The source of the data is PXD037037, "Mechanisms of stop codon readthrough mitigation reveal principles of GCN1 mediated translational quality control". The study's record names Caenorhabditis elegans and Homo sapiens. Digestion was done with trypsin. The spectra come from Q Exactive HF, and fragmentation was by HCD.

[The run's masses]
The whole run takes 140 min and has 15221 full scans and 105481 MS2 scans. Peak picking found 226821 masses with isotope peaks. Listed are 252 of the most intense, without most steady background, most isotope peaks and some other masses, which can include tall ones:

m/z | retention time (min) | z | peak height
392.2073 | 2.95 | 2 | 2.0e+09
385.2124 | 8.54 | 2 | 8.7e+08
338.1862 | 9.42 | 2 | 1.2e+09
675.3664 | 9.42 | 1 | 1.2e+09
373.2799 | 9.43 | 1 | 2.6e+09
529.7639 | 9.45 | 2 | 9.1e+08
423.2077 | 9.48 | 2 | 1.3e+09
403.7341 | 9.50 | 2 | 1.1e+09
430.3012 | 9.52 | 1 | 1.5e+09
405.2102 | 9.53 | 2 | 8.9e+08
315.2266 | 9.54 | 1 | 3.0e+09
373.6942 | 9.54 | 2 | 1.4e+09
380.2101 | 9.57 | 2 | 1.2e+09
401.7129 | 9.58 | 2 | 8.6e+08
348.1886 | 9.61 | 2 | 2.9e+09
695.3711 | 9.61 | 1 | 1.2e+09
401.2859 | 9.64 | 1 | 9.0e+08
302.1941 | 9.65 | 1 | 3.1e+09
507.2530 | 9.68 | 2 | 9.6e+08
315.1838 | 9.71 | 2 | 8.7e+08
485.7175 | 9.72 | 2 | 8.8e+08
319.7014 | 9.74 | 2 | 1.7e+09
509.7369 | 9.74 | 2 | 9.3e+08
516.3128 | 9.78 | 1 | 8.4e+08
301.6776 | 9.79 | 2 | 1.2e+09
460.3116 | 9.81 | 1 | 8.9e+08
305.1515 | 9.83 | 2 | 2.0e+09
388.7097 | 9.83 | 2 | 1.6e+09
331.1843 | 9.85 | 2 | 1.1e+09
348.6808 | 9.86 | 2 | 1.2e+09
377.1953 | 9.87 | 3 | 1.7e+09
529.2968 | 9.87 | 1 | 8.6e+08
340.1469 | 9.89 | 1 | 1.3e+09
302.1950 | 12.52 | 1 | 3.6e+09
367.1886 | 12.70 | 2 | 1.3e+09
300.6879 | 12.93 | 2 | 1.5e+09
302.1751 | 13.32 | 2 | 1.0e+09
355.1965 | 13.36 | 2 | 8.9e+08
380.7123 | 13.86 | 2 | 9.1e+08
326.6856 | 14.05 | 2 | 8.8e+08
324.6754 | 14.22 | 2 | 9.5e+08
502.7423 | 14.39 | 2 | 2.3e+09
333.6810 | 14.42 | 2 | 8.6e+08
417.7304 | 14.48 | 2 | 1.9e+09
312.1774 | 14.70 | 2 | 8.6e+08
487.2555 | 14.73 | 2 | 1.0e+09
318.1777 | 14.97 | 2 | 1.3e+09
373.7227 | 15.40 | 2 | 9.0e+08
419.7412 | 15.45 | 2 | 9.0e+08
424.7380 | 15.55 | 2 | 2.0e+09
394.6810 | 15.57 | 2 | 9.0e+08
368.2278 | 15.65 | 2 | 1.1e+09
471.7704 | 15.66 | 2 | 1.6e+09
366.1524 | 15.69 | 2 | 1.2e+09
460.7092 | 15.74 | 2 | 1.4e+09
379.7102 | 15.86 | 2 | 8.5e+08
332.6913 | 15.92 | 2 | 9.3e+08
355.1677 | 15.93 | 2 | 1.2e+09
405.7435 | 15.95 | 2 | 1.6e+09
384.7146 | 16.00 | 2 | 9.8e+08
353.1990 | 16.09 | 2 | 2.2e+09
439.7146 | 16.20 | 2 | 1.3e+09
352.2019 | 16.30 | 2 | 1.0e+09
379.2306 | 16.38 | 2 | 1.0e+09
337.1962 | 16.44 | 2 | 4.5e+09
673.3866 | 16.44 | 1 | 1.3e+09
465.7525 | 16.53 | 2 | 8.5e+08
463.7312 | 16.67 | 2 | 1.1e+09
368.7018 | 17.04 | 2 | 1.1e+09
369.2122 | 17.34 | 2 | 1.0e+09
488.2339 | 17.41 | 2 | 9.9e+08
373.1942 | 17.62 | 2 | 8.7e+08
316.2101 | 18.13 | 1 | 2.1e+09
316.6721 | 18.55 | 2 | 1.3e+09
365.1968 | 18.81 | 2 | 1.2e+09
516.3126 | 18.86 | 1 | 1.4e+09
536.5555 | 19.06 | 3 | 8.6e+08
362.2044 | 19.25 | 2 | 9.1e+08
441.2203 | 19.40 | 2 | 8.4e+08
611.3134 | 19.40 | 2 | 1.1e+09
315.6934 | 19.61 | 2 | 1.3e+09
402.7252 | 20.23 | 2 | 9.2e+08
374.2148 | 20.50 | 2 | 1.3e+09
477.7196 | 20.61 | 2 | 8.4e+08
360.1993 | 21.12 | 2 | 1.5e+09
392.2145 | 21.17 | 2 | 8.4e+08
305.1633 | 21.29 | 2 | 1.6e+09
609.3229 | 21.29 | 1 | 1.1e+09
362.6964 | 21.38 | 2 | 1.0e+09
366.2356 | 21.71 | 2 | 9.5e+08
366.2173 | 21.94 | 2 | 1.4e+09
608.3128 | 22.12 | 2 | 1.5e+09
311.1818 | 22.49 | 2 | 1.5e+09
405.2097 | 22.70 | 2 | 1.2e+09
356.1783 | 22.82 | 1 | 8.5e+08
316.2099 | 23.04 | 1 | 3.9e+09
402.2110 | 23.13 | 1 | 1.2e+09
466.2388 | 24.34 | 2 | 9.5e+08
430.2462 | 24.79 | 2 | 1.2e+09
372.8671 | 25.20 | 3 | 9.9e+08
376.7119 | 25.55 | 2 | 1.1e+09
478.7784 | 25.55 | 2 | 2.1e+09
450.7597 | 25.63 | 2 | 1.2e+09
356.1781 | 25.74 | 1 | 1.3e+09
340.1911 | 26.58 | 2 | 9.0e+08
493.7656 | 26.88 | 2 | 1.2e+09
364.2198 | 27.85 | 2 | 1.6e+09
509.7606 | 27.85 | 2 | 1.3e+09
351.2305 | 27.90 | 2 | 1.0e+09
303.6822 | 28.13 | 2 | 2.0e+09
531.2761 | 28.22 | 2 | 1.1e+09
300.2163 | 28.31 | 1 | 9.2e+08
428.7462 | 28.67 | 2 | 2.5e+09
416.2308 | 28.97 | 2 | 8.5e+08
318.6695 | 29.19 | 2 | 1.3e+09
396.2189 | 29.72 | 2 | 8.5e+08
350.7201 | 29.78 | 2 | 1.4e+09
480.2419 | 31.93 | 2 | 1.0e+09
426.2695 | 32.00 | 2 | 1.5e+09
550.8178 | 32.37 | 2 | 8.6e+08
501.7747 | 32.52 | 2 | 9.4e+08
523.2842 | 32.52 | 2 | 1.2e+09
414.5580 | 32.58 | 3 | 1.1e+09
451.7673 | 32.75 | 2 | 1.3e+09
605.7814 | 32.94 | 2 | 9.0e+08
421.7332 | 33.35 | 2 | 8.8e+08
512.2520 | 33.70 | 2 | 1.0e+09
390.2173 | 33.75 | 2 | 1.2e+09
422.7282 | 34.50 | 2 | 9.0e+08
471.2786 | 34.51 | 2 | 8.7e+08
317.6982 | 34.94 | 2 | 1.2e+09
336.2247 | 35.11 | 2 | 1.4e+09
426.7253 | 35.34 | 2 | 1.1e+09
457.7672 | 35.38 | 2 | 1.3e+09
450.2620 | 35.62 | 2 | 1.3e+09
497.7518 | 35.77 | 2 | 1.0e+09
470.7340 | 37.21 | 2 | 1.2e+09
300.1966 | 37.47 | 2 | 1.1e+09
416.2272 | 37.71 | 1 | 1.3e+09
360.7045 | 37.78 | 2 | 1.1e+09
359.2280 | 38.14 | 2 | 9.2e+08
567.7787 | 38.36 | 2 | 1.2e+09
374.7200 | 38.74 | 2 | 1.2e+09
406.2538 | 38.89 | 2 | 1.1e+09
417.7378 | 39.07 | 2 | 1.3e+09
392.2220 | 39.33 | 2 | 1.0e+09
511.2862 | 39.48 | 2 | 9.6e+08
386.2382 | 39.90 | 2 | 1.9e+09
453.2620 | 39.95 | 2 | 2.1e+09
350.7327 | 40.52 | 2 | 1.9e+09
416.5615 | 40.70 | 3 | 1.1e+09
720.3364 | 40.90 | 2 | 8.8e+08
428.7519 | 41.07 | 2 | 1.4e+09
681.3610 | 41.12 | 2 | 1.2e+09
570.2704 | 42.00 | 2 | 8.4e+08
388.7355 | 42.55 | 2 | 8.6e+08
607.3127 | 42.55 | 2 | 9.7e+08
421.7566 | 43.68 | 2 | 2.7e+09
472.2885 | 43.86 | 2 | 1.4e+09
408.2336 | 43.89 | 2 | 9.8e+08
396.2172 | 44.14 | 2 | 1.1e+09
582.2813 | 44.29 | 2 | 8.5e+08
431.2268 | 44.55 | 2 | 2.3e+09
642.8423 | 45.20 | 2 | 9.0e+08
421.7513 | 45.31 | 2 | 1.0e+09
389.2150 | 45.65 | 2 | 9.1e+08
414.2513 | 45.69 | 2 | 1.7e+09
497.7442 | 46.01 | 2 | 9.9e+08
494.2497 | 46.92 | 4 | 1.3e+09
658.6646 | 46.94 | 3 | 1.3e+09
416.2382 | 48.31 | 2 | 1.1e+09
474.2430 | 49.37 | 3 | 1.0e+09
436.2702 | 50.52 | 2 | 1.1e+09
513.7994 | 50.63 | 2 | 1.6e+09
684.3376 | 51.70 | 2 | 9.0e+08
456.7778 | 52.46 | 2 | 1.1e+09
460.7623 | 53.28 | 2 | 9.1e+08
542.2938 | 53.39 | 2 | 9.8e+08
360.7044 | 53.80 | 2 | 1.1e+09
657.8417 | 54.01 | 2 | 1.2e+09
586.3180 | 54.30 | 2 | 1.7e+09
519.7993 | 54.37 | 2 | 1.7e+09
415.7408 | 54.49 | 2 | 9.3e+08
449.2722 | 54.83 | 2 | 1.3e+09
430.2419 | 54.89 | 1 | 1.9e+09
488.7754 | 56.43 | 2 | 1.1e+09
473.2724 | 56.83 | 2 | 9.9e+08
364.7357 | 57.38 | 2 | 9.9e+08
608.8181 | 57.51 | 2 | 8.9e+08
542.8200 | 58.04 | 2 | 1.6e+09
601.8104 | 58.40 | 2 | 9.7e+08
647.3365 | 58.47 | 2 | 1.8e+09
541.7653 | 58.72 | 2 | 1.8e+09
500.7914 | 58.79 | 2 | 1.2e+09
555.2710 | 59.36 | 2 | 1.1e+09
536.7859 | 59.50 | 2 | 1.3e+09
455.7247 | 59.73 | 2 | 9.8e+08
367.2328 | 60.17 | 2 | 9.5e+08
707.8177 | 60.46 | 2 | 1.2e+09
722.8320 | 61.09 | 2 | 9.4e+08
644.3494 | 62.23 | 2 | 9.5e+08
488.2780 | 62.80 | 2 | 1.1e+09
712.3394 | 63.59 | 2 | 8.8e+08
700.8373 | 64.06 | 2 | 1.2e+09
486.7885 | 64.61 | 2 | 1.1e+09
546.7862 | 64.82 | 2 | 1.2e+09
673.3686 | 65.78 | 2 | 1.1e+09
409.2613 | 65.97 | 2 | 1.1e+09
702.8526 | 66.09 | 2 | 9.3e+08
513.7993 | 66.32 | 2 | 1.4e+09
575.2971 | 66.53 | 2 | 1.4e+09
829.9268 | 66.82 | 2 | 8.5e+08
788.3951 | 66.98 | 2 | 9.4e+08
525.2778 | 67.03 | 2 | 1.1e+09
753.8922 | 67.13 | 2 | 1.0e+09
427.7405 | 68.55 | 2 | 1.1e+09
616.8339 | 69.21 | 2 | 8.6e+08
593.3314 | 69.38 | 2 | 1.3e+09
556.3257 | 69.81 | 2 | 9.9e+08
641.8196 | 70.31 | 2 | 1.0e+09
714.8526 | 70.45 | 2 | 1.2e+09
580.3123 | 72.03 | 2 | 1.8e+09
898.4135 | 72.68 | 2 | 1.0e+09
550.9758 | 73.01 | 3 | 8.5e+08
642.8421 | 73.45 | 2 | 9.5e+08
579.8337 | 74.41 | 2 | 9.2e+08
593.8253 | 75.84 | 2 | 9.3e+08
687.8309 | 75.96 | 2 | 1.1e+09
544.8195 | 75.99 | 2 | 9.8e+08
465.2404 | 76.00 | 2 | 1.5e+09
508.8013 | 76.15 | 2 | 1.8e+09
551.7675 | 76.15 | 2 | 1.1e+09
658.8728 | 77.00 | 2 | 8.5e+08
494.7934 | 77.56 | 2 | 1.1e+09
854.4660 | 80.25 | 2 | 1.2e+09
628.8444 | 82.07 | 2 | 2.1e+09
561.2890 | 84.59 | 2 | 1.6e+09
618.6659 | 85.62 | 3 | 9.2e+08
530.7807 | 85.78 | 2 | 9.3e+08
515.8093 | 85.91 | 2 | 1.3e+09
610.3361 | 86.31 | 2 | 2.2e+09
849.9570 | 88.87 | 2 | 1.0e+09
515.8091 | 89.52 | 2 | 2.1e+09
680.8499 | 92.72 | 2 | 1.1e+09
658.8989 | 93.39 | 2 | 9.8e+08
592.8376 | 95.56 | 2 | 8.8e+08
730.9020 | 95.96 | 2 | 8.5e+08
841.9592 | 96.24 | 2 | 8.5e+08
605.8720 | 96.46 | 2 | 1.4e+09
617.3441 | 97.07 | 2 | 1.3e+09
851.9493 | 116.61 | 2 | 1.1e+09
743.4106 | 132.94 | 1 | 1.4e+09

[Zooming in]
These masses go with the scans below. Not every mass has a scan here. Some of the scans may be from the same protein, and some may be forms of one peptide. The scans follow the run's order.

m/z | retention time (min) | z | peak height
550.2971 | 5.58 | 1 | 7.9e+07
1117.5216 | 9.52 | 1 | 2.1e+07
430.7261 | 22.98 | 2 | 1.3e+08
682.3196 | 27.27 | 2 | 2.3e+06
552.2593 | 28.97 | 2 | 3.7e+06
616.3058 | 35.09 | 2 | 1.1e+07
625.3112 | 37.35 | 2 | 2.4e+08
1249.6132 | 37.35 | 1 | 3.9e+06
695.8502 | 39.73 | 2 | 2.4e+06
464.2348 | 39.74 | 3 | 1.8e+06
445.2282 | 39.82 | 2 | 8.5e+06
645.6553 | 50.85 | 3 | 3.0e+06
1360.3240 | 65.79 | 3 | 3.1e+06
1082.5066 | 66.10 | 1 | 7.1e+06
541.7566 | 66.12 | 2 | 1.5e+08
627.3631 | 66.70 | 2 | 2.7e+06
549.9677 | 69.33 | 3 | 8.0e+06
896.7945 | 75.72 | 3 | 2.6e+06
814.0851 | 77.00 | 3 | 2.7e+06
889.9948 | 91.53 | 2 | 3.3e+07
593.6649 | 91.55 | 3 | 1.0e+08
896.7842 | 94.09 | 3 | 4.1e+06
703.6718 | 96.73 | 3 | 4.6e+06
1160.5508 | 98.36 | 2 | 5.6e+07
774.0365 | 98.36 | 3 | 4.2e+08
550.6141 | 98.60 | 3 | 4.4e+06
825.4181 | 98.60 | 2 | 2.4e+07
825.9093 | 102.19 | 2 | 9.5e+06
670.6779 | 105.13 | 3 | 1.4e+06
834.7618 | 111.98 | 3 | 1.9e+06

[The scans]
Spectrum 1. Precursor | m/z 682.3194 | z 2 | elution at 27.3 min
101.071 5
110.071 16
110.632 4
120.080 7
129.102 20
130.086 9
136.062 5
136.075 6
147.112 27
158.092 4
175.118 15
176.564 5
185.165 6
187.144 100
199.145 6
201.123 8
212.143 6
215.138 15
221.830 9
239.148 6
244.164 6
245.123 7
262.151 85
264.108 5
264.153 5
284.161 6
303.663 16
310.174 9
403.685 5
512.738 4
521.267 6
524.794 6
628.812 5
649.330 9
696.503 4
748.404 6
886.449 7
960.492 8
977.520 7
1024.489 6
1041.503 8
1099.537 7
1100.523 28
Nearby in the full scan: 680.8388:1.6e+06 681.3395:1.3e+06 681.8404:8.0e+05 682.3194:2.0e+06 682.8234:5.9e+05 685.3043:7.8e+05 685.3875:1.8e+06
Assignments: no assignments
Likeliest peptide: no confident match

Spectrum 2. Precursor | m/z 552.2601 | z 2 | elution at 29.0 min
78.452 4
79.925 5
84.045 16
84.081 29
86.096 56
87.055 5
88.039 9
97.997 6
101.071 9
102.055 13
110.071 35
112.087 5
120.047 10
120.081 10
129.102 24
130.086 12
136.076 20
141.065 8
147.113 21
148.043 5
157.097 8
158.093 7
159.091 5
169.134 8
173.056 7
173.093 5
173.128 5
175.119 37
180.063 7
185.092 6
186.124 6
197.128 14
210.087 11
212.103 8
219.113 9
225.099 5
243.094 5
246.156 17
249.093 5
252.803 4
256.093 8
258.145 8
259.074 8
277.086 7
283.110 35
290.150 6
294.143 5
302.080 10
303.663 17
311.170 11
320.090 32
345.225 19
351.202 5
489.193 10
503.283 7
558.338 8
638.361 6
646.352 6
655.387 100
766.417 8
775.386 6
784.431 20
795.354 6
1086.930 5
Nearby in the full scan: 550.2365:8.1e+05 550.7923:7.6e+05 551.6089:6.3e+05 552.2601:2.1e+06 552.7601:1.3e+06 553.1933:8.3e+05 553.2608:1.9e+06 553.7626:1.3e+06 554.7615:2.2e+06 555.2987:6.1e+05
Assignments:
  84.045 imm E-H2O
  87.055 imm N
  88.039 a1
  102.055 imm E
  112.087 imm R-NH3
  158.093 y1-NH3
  173.056 b2
  175.119 y1
  246.156 y2
  256.093 b3-CH4SO
  302.080 b3-H2O
  311.170 PNV internal
  320.090 b3
  345.225 y3
  558.338 y5
  638.361 y6-NH3
  655.387 y6
  766.417 y7-H2O
  784.431 y7
Likeliest peptide: DGM[Oxidation]EPNVVAR - very strong, 99%

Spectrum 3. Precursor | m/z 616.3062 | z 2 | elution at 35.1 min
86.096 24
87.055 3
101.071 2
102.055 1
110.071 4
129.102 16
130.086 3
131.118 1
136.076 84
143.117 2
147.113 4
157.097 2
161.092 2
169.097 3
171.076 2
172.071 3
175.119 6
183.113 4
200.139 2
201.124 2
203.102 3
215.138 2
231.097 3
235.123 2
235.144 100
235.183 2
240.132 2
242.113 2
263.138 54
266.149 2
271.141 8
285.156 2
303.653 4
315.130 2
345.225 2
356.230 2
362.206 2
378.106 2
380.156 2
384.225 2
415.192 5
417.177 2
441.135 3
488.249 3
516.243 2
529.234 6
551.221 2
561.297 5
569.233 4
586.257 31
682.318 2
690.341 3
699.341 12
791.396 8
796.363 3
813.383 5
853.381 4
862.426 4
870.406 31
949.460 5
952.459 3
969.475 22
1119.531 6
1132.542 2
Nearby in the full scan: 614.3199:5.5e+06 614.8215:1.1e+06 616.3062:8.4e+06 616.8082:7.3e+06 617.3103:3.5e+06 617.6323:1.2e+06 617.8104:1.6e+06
Assignments:
  86.096 imm L/I
  87.055 imm N
  129.102 y1-H2O
  130.086 y1-NH3
  136.076 imm Y
  147.113 y1
  157.097 VG internal
  172.071 GN internal
  235.144 a2
  263.138 b2
  271.141 VGN internal
  285.156 GNL internal
  362.206 b3
  384.225 VGNL internal
  415.192 y4
  516.243 b5-NH3
  529.234 y5
  569.233 y6-NH3
  586.257 y6
  682.318 y7-NH3
  699.341 y7
  796.363 y8-NH3
  813.383 y8
  853.381 y9-NH3
  870.406 y9
  969.475 y10
  1132.542 y11
Likeliest peptide: VYVGNLGNN[Ammonia-loss]GNK - very weak, 35%; else VYVGNLGNNGN[Ammonia-loss]K - very weak, 35%; else VYVGNLGN[Ammonia-loss]NGNK - very weak, 5%

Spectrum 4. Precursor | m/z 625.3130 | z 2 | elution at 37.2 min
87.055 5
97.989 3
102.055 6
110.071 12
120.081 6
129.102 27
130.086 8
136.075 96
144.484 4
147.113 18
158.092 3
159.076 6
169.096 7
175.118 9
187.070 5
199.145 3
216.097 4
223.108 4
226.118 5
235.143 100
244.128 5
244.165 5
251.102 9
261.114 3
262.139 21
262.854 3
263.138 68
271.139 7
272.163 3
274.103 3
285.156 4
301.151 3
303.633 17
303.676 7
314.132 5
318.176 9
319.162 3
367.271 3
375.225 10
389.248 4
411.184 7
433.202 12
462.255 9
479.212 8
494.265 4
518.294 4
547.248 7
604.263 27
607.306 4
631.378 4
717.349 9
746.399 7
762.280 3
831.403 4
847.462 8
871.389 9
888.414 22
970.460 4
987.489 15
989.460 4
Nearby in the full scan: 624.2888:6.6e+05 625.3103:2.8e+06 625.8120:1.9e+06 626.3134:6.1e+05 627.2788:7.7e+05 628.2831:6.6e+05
Assignments:
  87.055 imm N
  129.102 y1-H2O
  130.086 y1-NH3
  136.075 imm Y
  147.113 y1
  235.143 a2
  244.128 y2-NH3
  263.138 b2
  271.139 VGN internal
  285.156 GNL internal
  301.151 y3-NH3
  318.176 y3
  433.202 y4
  547.248 y5
  604.263 y6
  717.349 y7
  831.403 y8
  871.389 y9-NH3
  888.414 y9
  970.460 y10-NH3
  987.489 y10
  989.460 b10
Likeliest peptide: VYVGNLGNN[Deamidated]GNK - strong, 90%; else VYVGNLGNNGN[Deamidated]K - very weak, 5%

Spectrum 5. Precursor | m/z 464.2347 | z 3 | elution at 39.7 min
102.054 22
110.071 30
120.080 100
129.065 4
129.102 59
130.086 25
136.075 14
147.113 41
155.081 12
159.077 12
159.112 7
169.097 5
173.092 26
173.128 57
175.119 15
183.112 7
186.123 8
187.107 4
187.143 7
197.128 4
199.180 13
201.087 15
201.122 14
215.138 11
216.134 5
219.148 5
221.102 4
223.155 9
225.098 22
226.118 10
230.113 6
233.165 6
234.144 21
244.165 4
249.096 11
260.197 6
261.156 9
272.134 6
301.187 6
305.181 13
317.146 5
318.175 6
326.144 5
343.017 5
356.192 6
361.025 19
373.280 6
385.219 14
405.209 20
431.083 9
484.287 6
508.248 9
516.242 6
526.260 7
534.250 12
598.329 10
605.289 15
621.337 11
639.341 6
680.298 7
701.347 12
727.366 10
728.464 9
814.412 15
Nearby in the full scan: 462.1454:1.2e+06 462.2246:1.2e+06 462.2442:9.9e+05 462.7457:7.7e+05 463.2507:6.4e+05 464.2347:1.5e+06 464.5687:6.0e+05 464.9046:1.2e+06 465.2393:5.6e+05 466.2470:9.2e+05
Assignments:
  102.054 imm E
  110.071 imm H
  120.080 imm F
  129.102 y1-H2O
  130.086 y1-NH3
  147.113 y1
  173.092 AE-CO internal
  173.128 a2
  183.112 b2-H2O
  187.143 TL-CO internal
  197.128 TL-H2O internal
  201.087 AE internal
  201.122 b2
  215.138 TL internal
  225.098 SH internal
  261.156 y2
  318.175 y3
  326.144 SHT internal
  405.209 y4
  508.248 b5-H2O
  516.242 y5-H2O
  526.260 b5
  534.250 y5
  605.289 y6
  621.337 b6-H2O
  639.341 b6
Likeliest peptide: SLSHTLFAESGNK - very strong, 99%

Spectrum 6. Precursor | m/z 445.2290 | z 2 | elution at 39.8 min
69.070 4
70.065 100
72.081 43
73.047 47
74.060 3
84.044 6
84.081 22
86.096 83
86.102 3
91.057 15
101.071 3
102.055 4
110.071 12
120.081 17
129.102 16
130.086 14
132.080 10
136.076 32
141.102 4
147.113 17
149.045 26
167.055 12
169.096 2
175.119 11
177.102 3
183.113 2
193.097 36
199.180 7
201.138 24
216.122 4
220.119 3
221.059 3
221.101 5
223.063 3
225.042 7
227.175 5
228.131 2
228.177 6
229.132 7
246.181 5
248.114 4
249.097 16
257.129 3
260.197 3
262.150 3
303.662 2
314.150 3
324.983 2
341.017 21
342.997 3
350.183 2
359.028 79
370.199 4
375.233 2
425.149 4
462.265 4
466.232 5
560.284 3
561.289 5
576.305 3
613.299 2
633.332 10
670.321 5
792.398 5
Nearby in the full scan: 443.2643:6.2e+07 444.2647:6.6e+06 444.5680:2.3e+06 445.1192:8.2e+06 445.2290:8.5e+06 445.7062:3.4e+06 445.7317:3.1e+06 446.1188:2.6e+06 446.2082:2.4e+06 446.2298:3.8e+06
Assignments:
  86.096 imm L/I
  101.071 a2
  175.119 y1
  257.129 b4
  262.150 y2
  314.150 b5
  462.265 y4
  576.305 y5
  633.332 y6
Likeliest peptide: GAAGGNLSSR - strong, 90%

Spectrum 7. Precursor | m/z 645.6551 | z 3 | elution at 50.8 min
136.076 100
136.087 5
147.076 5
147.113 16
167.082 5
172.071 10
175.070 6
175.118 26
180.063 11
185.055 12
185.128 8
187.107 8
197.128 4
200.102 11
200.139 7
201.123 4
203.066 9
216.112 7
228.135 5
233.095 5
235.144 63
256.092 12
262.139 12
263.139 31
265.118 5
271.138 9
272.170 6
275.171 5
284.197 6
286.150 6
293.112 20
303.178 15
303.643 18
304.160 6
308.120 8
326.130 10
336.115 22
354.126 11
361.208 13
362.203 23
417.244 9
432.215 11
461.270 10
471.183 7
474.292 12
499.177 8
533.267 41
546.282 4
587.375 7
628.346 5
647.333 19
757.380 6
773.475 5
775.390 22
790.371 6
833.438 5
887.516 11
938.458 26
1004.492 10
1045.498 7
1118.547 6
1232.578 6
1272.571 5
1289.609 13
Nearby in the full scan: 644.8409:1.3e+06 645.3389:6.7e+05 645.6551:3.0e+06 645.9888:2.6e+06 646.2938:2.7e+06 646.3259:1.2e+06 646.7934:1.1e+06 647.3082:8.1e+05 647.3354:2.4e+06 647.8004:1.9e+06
Compared with scan 4, this peptide measures about 685.33 Da heavier. Shared peaks include that scan's b2. Moved by the same mass: scan 4's y4 to 1118.547 (y9 here), y5 to 1232.578 (y10 here), y6 to 1289.609 (y11 here).
Assignments:
  136.076 imm Y
  172.071 GN internal
  175.118 y1
  200.139 NL-CO internal
  228.135 NL internal
  235.144 a2
  263.139 b2
  271.138 VGN internal
  286.150 y2-H2O
  304.160 y2
  362.203 b3
  417.244 y3
  533.267 b5
  546.282 y4
  628.346 b6-H2O
  647.333 y5
  833.438 y6
  1004.492 y8
  1118.547 y9
  1232.578 y10
  1272.571 y11-NH3
  1289.609 y11
Likeliest peptide: VYVGNLGNNGNK[Carboxymethyl]TELER - moderate, 75%

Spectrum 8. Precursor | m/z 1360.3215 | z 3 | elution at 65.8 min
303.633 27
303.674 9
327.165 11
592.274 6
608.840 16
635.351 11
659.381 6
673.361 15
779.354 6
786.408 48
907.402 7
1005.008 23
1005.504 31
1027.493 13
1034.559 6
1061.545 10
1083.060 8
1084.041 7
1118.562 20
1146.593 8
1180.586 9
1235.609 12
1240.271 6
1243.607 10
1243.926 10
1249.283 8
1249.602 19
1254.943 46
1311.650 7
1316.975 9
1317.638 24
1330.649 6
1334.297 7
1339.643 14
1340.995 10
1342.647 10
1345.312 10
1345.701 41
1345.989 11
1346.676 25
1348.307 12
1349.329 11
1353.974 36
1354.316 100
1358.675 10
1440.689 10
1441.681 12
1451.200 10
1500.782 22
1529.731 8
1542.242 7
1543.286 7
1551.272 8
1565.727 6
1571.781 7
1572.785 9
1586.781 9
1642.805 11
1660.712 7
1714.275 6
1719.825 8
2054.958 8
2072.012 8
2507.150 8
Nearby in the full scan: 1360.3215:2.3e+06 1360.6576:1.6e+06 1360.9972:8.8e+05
Assignments:
  327.165 PQT internal
  608.840 y10^2
  635.351 y5
  673.361 y11^2
  779.354 b6
  786.408 y13^2
  907.402 b7
  1005.008 y17^2
  1005.504 y17^2 isotope
  1317.638 y23-NH3^2
  1345.701 y11
  1354.316 p-H2O^3
  1451.200 y25^2
  1529.731 b13
  1542.242 y27-H2O^2
  1551.272 y27^2
  1586.781 y28^2
  1714.275 b30-NH3^2
Likeliest peptide: EWPQTHQASISYTGPTER[Deamidated]PPNEPEETPVQRPSLYR - weak, 40%; else EWPQTHQASISYTGPTERPPN[Deamidated]EPEETPVQRPSLYR - very weak, 5%

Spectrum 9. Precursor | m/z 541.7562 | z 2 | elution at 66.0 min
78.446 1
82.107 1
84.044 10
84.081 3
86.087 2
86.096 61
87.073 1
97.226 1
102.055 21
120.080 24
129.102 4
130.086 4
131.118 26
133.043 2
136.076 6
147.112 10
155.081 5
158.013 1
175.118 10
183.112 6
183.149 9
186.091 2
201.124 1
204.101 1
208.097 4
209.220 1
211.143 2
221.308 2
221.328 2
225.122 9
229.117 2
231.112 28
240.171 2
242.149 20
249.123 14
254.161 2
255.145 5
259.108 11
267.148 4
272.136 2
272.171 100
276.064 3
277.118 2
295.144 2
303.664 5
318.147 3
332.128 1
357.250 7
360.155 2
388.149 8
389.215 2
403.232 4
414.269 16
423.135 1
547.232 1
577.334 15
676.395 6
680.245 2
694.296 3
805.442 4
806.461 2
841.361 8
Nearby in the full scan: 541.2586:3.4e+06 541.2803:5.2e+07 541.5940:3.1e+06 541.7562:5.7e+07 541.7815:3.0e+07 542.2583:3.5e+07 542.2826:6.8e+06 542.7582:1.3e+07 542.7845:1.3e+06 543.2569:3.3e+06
Assignments:
  84.044 imm Q-NH3
  86.096 imm L/I
  120.080 imm F
  133.043 imm C(cam)
  175.118 y1
  225.122 b2-NH3
  242.149 b2
  254.161 y2-H2O
  255.145 y2-NH3
  267.148 FF-CO internal
  272.171 y2
  276.064 C[Carbamidomethyl]D internal
  295.144 FF internal
  389.215 b3
  423.135 FC[Carbamidomethyl]D internal
  547.232 y4
  694.296 y5
  841.361 y6
Likeliest peptide: LQFFC[Carbamidomethyl]DPR - very strong, 99%
Likely interfering peptide: EFEVYGPIK/2 at m/z 541.28, with y1 147.112, b2 277.118, y3 357.250, y4 414.269, y5 577.334, y7 805.442

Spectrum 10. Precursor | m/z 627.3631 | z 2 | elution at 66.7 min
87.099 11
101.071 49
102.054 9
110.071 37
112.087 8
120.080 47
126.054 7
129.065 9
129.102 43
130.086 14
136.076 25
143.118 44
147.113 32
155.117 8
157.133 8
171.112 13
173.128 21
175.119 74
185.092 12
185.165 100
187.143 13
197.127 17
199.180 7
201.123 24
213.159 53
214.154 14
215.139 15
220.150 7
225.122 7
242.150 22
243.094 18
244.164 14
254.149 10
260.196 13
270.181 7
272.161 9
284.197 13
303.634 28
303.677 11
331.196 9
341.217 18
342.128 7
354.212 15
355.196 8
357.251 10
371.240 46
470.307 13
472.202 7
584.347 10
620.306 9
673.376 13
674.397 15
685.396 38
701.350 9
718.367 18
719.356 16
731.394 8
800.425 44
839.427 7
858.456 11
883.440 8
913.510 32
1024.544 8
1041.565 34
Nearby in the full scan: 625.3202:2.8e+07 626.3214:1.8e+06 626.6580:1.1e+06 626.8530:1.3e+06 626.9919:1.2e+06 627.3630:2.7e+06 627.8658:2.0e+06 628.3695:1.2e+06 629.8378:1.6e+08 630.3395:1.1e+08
Assignments:
  101.071 imm Q
  112.087 imm R-NH3
  175.119 y1
  185.165 a2
  213.159 b2
  341.217 b3
  354.212 y3-NH3
  371.240 y3
  470.307 y4
  584.347 y5
  685.396 y6
  800.425 y7
  913.510 y8
  1024.544 y9-NH3
  1041.565 y9
Likeliest peptide: VIQLDTNVPVR - very strong, 99%

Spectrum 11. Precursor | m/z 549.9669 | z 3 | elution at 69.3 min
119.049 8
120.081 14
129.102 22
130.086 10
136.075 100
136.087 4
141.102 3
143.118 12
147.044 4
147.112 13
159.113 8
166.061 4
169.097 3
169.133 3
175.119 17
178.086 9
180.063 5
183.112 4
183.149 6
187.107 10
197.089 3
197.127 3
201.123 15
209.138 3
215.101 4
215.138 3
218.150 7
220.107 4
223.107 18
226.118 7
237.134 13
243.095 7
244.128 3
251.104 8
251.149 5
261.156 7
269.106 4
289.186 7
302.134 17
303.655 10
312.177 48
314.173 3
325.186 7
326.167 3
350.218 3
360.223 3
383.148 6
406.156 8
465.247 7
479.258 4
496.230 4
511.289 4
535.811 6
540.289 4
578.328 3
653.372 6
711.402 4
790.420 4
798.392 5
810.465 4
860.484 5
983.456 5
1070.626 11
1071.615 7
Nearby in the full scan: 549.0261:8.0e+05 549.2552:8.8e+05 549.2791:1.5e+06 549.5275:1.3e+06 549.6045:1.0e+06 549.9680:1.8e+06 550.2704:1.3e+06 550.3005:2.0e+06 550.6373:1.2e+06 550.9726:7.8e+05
Assignments:
  129.102 y1-H2O
  130.086 y1-NH3
  136.075 imm Y
  147.112 y1
  223.107 a2
  244.128 y2-NH3
  251.104 b2
  261.156 y2
  302.134 SVD internal
  360.223 y3
  511.289 PLDK[Carbamidomethyl] internal
  535.811 y9^2
  711.402 PLDK[Carbamidomethyl]TV internal
  860.484 y7
  1070.626 y9
Likeliest peptide: YSVDIPLDK[Carbamidomethyl]TVVNK - weak, 40%

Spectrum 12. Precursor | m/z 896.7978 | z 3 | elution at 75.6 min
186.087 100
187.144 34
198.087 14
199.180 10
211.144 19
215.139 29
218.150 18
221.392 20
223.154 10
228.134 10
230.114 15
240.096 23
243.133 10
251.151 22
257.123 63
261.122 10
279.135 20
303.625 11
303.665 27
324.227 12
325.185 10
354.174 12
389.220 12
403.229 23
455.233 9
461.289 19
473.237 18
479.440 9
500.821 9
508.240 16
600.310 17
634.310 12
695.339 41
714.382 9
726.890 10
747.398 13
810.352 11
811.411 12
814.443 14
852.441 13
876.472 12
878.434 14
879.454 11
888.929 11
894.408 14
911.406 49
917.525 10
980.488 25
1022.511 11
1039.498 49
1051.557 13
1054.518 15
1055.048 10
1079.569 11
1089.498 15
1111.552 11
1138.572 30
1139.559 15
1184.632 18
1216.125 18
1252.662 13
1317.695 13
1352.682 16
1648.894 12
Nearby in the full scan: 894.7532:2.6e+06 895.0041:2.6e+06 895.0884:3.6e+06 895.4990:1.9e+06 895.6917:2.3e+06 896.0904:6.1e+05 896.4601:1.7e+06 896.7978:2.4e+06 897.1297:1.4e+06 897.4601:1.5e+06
Assignments:
  186.087 b2
  187.144 TI-CO internal
  211.144 PI internal
  215.139 TI internal
  218.150 y2
  223.154 LH-CO internal
  240.096 b3-NH3
  251.151 LH internal
  257.123 b3
  324.227 PIL internal
  354.174 b4
  403.229 y4
  461.289 PILH internal
  508.240 KTDY internal
  695.339 y6
  810.352 y7
  911.406 y8
  917.525 b9
  1022.511 y19-CH4SO^2
  1039.498 y9
  1054.518 y19^2
  1138.572 y10
  1216.125 y22^2
  1352.682 y12
Likeliest peptide: NAAPILHLSGM[Oxidation]DVTIVKTDYEGQAK isolated at M+1 - very strong, 99%

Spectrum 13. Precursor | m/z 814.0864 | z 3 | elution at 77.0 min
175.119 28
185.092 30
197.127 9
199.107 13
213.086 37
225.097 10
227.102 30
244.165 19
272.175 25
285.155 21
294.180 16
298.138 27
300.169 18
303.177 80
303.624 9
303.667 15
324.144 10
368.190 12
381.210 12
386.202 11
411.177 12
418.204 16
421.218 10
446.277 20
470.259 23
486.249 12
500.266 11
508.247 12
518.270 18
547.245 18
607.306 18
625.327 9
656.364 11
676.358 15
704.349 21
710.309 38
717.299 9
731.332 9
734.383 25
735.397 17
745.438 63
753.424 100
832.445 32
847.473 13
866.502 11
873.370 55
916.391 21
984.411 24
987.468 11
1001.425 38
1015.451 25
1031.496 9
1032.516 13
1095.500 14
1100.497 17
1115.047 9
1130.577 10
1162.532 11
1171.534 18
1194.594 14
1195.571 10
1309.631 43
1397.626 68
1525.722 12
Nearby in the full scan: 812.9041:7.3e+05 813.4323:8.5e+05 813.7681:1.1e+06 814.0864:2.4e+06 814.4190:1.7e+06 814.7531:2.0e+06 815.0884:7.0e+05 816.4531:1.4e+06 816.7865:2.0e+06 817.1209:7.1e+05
Assignments:
  656.364 y6
  717.299 b6
  731.332 b13^2
  753.424 y7
  866.502 y8
  916.391 b8
  987.468 a9
  1015.451 b9
  1162.532 b10
Likeliest peptide: RAAC[Carbamidomethyl]Q[Deamidated]EAQVFGNQLIPPNAQVK - very weak, 30%

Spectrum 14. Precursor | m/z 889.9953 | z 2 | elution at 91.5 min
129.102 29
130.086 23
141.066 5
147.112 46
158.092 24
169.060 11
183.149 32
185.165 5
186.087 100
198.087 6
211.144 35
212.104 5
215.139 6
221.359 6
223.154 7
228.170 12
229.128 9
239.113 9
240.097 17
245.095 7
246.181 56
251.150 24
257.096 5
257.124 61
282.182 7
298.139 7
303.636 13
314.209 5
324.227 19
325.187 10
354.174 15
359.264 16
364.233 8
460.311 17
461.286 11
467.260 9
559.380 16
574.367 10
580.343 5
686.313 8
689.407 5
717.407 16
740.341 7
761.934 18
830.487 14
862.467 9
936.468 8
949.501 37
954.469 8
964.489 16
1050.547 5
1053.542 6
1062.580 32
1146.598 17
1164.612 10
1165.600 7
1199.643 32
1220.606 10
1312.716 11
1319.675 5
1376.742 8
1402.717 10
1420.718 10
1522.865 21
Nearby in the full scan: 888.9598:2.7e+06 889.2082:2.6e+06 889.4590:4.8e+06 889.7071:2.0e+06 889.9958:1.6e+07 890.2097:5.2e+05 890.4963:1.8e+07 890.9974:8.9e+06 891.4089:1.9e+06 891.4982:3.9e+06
Assignments:
  129.102 y1-H2O
  130.086 y1-NH3
  147.112 y1
  158.092 a2
  169.060 b2-NH3
  183.149 PI-CO internal
  186.087 b2
  211.144 PI internal
  215.139 TI internal
  223.154 LH-CO internal
  228.170 y2-H2O
  229.128 a3
  239.113 b3-H2O
  240.097 b3-NH3
  246.181 y2
  251.150 LH internal
  257.124 b3
  282.182 API internal
  314.209 VTI internal
  324.227 PIL internal
  354.174 b4
  359.264 y3
  364.233 ILH internal
  460.311 y4
  461.286 PILH internal
  467.260 b5
  559.380 y5
  574.367 PILHL internal
  580.343 b6
  689.407 a7
  717.407 b7
  761.934 y14^2
  830.487 b8
  862.467 y8
  949.501 y9
  1062.580 y10
  1199.643 y11
  1220.606 b12
  1312.716 y12
  1319.675 b13
  1402.717 b14-H2O
  1420.718 b14
  1522.865 y14
Likeliest peptide: NAAPILHLSGMDVTIVK - very strong, 99%

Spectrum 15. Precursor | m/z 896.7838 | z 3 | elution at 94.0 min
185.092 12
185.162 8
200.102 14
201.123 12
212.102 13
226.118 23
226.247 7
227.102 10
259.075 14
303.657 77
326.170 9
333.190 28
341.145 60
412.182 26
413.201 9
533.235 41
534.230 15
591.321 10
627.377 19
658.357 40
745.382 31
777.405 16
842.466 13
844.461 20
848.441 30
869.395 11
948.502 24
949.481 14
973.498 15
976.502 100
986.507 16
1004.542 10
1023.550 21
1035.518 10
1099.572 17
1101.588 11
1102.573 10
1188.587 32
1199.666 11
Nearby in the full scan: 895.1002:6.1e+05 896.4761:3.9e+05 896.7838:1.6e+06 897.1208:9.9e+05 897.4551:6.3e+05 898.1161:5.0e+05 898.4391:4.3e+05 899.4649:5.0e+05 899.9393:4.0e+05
Assignments:
  326.170 PEV internal
  333.190 y2
  341.145 PQD internal
  412.182 PQDA internal
  413.201 EVSP internal
  591.321 b5
  658.357 y5
  745.382 y6
  777.405 b6
  844.461 y7
  848.441 b7
  948.502 a8
  973.498 y8
  976.502 b8
  1188.587 y10
Likeliest peptide: RLASYWAQPQDALSQEVSPEVWK - strong, 90%

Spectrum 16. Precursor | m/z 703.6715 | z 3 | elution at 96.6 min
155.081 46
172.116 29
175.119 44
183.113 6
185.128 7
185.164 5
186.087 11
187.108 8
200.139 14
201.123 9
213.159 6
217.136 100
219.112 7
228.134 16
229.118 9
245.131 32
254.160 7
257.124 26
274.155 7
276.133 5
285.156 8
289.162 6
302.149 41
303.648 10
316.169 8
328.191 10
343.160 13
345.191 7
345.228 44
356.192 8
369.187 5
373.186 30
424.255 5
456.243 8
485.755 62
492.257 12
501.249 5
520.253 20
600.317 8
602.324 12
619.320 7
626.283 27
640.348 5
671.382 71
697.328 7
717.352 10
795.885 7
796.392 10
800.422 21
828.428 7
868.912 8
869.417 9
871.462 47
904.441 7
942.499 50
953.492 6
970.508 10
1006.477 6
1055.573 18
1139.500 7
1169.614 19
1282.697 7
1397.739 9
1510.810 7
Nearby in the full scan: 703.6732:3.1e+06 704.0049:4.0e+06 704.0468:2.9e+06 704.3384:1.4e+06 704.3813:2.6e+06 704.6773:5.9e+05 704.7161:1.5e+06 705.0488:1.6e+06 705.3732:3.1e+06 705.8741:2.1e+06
Assignments:
  155.081 b2
  175.119 y1
  274.155 a3
  276.133 GFA internal
  302.149 b3
  345.191 a4
  345.228 y3
  369.187 DPR internal
  373.186 b4
  485.755 y9^2
  492.257 a5
  520.253 b5
  602.324 y6
  619.320 b6
  626.283 PRDAAD internal
  717.352 y7
  868.912 y15^2
  869.417 y15^2 isotope
  970.508 y9
  1006.477 y18^2
  1139.500 b10
Likeliest peptide: PGFAFVEFEDPRDAADAVR - very strong, 99%

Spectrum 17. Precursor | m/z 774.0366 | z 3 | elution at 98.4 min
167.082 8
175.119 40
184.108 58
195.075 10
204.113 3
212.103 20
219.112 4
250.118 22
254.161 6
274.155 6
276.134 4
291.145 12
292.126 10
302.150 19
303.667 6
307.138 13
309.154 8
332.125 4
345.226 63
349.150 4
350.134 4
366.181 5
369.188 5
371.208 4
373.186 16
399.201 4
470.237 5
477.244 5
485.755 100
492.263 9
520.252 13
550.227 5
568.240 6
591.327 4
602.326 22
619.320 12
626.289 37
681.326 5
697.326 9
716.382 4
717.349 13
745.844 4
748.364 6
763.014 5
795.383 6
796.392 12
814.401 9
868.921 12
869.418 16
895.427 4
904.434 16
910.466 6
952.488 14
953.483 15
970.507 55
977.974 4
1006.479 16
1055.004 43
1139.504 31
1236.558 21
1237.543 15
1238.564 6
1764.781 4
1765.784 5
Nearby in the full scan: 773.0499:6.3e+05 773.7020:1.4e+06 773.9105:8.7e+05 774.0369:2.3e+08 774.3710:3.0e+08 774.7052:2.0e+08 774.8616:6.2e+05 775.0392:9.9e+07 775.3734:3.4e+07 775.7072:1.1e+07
Compared with scan 16, the neutral mass is about 211.10 Da heavier. The peaks in common include scan 16's y1, y3, y6, y7, y9, y9^2, y15^2 and y18^2. Moved by the same mass: that scan's b2 to 366.181 (b4 here).
Assignments:
  175.119 y1
  184.108 a2
  195.075 b2-NH3
  212.103 b2
  219.112 FA internal
  254.161 PR internal
  276.134 GFA internal
  291.145 b3-H2O
  292.126 b3-NH3
  302.150 PGF internal
  309.154 b3
  345.226 y3
  349.150 b4-NH3
  366.181 b4
  369.188 DPR internal
  373.186 PGFA internal
  399.201 PPGF internal
  470.237 PPGFA internal
  477.244 y9-NH3^2
  485.755 y9^2
  520.252 PGFAF internal
  602.326 y6
  619.320 PGFAFV internal
  626.289 PRDAAD internal
  681.326 y12^2
  717.349 y7
  745.844 y13^2
  795.383 y14^2
  868.921 y15^2
  869.418 y15^2 isotope
  904.434 y16^2
  952.488 y9-H2O
  953.483 y9-NH3
  970.507 y9
  977.974 y17^2
  1006.479 y18^2
  1055.004 y19^2
Likeliest peptide: NPPGFAFVEFEDPRDAADAVR - very strong, 99%

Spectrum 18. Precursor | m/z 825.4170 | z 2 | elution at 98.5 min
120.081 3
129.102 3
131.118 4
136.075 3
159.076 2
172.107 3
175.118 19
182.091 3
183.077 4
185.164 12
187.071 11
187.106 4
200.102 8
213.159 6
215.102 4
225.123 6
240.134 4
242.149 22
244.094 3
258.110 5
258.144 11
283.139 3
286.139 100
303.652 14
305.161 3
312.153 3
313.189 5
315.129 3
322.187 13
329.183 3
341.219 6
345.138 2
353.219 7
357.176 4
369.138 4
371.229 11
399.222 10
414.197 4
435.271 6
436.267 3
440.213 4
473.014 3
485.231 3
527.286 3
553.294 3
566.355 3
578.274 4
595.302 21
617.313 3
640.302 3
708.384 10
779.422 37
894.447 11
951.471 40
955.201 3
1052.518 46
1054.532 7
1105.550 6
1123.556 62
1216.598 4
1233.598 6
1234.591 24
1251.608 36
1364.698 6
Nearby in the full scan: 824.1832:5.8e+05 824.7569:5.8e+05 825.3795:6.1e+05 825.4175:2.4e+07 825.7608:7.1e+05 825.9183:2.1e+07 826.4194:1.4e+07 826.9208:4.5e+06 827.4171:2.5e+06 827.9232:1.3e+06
Assignments:
  120.081 imm F
  159.076 a2
  172.107 QA-CO internal
  175.118 y1
  185.164 VI-CO internal
  187.071 b2
  187.106 DV-CO internal
  200.102 QA internal
  213.159 VI internal
  215.102 DV internal
  242.149 IQ internal
  244.094 GDA internal
  258.144 a3
  286.139 b3
  305.161 y2-NH3
  313.189 IQA internal
  322.187 y2
  341.219 VIQ internal
  345.138 ATGD internal
  357.176 GDAI internal
  371.229 a4
  399.222 b4
  435.271 y3
  527.286 b5
  578.274 y4-NH3
  595.302 y4
  708.384 y5
  779.422 y6
  894.447 y7
  951.471 y8
  1052.518 y9
  1105.550 y10-H2O
  1123.556 y10
  1233.598 y11-H2O
  1234.591 y11-NH3
  1251.608 y11
  1364.698 y12
Likeliest peptide: ADVIQATGDAIC[Carbamidomethyl]IFR - very strong, 99%

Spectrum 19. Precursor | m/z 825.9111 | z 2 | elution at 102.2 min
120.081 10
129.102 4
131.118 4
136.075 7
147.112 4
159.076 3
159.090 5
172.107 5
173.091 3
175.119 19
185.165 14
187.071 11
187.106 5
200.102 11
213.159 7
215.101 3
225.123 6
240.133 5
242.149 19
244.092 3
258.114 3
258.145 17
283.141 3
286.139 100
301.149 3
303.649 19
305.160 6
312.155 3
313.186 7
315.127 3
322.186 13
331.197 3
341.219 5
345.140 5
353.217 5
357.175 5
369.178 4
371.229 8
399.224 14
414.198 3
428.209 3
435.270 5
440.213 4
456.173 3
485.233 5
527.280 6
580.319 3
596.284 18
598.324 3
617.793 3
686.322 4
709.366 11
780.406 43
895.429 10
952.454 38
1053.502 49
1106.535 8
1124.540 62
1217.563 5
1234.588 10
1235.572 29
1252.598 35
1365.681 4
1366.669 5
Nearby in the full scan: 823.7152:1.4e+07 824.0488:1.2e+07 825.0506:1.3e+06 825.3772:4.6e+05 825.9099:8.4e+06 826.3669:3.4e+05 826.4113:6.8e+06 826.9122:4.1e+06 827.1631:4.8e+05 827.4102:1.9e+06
Assignments: no assignments
Likeliest peptide: no reliable match

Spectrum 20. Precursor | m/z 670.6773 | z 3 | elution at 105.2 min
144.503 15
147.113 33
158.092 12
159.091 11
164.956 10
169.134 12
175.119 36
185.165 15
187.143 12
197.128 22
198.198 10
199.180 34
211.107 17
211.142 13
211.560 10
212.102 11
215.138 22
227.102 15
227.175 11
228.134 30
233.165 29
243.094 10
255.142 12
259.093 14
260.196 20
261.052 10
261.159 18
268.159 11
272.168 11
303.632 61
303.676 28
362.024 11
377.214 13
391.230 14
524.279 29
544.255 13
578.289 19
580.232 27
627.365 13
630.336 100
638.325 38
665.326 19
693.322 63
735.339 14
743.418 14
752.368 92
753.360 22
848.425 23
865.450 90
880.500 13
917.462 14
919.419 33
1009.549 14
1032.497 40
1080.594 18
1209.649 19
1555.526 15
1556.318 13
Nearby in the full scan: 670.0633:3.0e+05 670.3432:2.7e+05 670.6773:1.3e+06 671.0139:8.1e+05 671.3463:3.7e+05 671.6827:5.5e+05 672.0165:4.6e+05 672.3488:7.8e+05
Assignments:
  158.092 y1-NH3
  175.119 y1
  377.214 y3
  524.279 y4
  578.289 PTEHI internal
  580.232 b5
  638.325 y5
  665.326 a6
  693.322 b6
  735.339 y6-NH3
  752.368 y6
  848.425 y7-NH3
  865.450 y7
  919.419 b8
  1032.497 b9
Likeliest peptide: DPTEHIPEIILNNFTTR - very strong, 99%

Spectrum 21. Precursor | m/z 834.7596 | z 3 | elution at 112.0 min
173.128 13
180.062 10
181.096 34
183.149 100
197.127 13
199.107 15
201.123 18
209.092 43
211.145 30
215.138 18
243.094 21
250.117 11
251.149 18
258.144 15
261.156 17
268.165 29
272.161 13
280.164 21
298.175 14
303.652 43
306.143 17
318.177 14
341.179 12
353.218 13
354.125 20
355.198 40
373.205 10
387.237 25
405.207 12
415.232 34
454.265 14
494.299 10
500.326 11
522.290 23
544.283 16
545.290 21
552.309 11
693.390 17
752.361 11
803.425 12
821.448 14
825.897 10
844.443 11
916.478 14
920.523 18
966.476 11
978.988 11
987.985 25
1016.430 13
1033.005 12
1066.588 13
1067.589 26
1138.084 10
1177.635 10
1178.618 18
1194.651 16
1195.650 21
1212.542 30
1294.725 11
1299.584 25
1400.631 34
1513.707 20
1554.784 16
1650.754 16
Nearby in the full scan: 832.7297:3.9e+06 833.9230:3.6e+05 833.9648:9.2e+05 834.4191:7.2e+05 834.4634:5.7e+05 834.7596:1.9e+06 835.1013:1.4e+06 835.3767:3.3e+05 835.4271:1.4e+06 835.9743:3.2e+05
Compared with scan 5, this peptide measures about 1111.57 Da heavier. The peaks in common include scan 5's y2, y3 and y4.
Assignments:
  183.149 a2
  211.145 b2
  261.156 y2
  268.165 b3
  318.177 y3
  387.237 a4
  405.207 y4
  415.232 b4
  752.361 y7
  966.476 y9
  978.988 y19-H2O^2
  987.985 y19^2
  1138.084 y22-NH3^2
  1178.618 b23^2
  1294.725 b13-H2O
Likeliest peptide: PIGFIPLGETSSLSHTLFAESGNK - strong, 90%

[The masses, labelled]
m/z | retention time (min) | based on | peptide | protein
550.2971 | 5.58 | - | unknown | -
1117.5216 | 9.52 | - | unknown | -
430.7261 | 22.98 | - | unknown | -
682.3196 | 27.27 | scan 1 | unknown | -
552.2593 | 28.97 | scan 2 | DGM[Oxidation]EPNVVAR | C3orf33
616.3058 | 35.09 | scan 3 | VYVGNLGNN[Ammonia-loss]GNK (only a guess) | SRSF3, if the peptide is right
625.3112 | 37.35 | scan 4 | VYVGNLGNN[Deamidated]GNK (site uncertain) | SRSF3
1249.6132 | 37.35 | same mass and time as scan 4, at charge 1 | VYVGNLGNN[Deamidated]GNK (site uncertain) | SRSF3
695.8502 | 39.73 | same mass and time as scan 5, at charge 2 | SLSHTLFAESGNK | AGK
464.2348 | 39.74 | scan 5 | SLSHTLFAESGNK | AGK
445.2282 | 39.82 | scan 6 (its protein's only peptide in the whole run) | GAAGGNLSSR | SIN3B (rests on one peptide)
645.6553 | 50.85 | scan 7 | VYVGNLGNNGNK[Carboxymethyl]TELER (uncertain) | SRSF3, if the peptide is right
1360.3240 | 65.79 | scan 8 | EWPQTHQASISYTGPTER[Deamidated]PPNEPEETPVQRPSLYR (only a guess) | AGK, if the peptide is right
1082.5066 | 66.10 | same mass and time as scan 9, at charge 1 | LQFFC[Carbamidomethyl]DPR | AGK
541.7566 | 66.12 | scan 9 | LQFFC[Carbamidomethyl]DPR | AGK
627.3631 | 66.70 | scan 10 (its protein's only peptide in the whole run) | VIQLDTNVPVR | VPS13A (rests on one peptide)
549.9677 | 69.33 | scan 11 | YSVDIPLDK[Carbamidomethyl]TVVNK (only a guess) | RPL27, if the peptide is right
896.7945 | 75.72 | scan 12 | NAAPILHLSGM[Oxidation]DVTIVKTDYEGQAK isolated at M+1 | AGK
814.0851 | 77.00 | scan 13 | RAAC[Carbamidomethyl]Q[Deamidated]EAQVFGNQLIPPNAQVK (only a guess) | AGK, if the peptide is right
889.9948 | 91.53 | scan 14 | NAAPILHLSGMDVTIVK | AGK
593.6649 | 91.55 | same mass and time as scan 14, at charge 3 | NAAPILHLSGMDVTIVK | AGK
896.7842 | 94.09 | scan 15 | RLASYWAQPQDALSQEVSPEVWK | AGK
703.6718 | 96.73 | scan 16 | PGFAFVEFEDPRDAADAVR | SRSF3
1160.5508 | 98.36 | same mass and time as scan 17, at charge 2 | NPPGFAFVEFEDPRDAADAVR | SRSF3
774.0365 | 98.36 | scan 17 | NPPGFAFVEFEDPRDAADAVR | SRSF3
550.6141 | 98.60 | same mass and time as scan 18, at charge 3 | ADVIQATGDAIC[Carbamidomethyl]IFR | SSRP1
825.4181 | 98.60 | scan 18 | ADVIQATGDAIC[Carbamidomethyl]IFR | SSRP1
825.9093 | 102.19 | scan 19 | unknown | -
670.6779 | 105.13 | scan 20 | DPTEHIPEIILNNFTTR | RPF1
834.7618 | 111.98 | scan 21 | PIGFIPLGETSSLSHTLFAESGNK | AGK

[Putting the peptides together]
- Scans 4, 16 and 17: 3 peptides of Serine/arginine-rich splicing factor 3 (SRSF3, P84103, Homo sapiens). These scans cover residues 12-23 and 44-64 of its 164 residues. Scans 3 and 7 may belong here too.
- Scans 5, 9, 12, 14, 15 and 21: 6 peptides of Acylglycerol kinase, mitochondrial (AGK, Q53H12, Homo sapiens). These scans cover residues 83-107, 148-171, 282-304 and 404-411 of its 422 residues. Scans 8 and 13 may belong here too.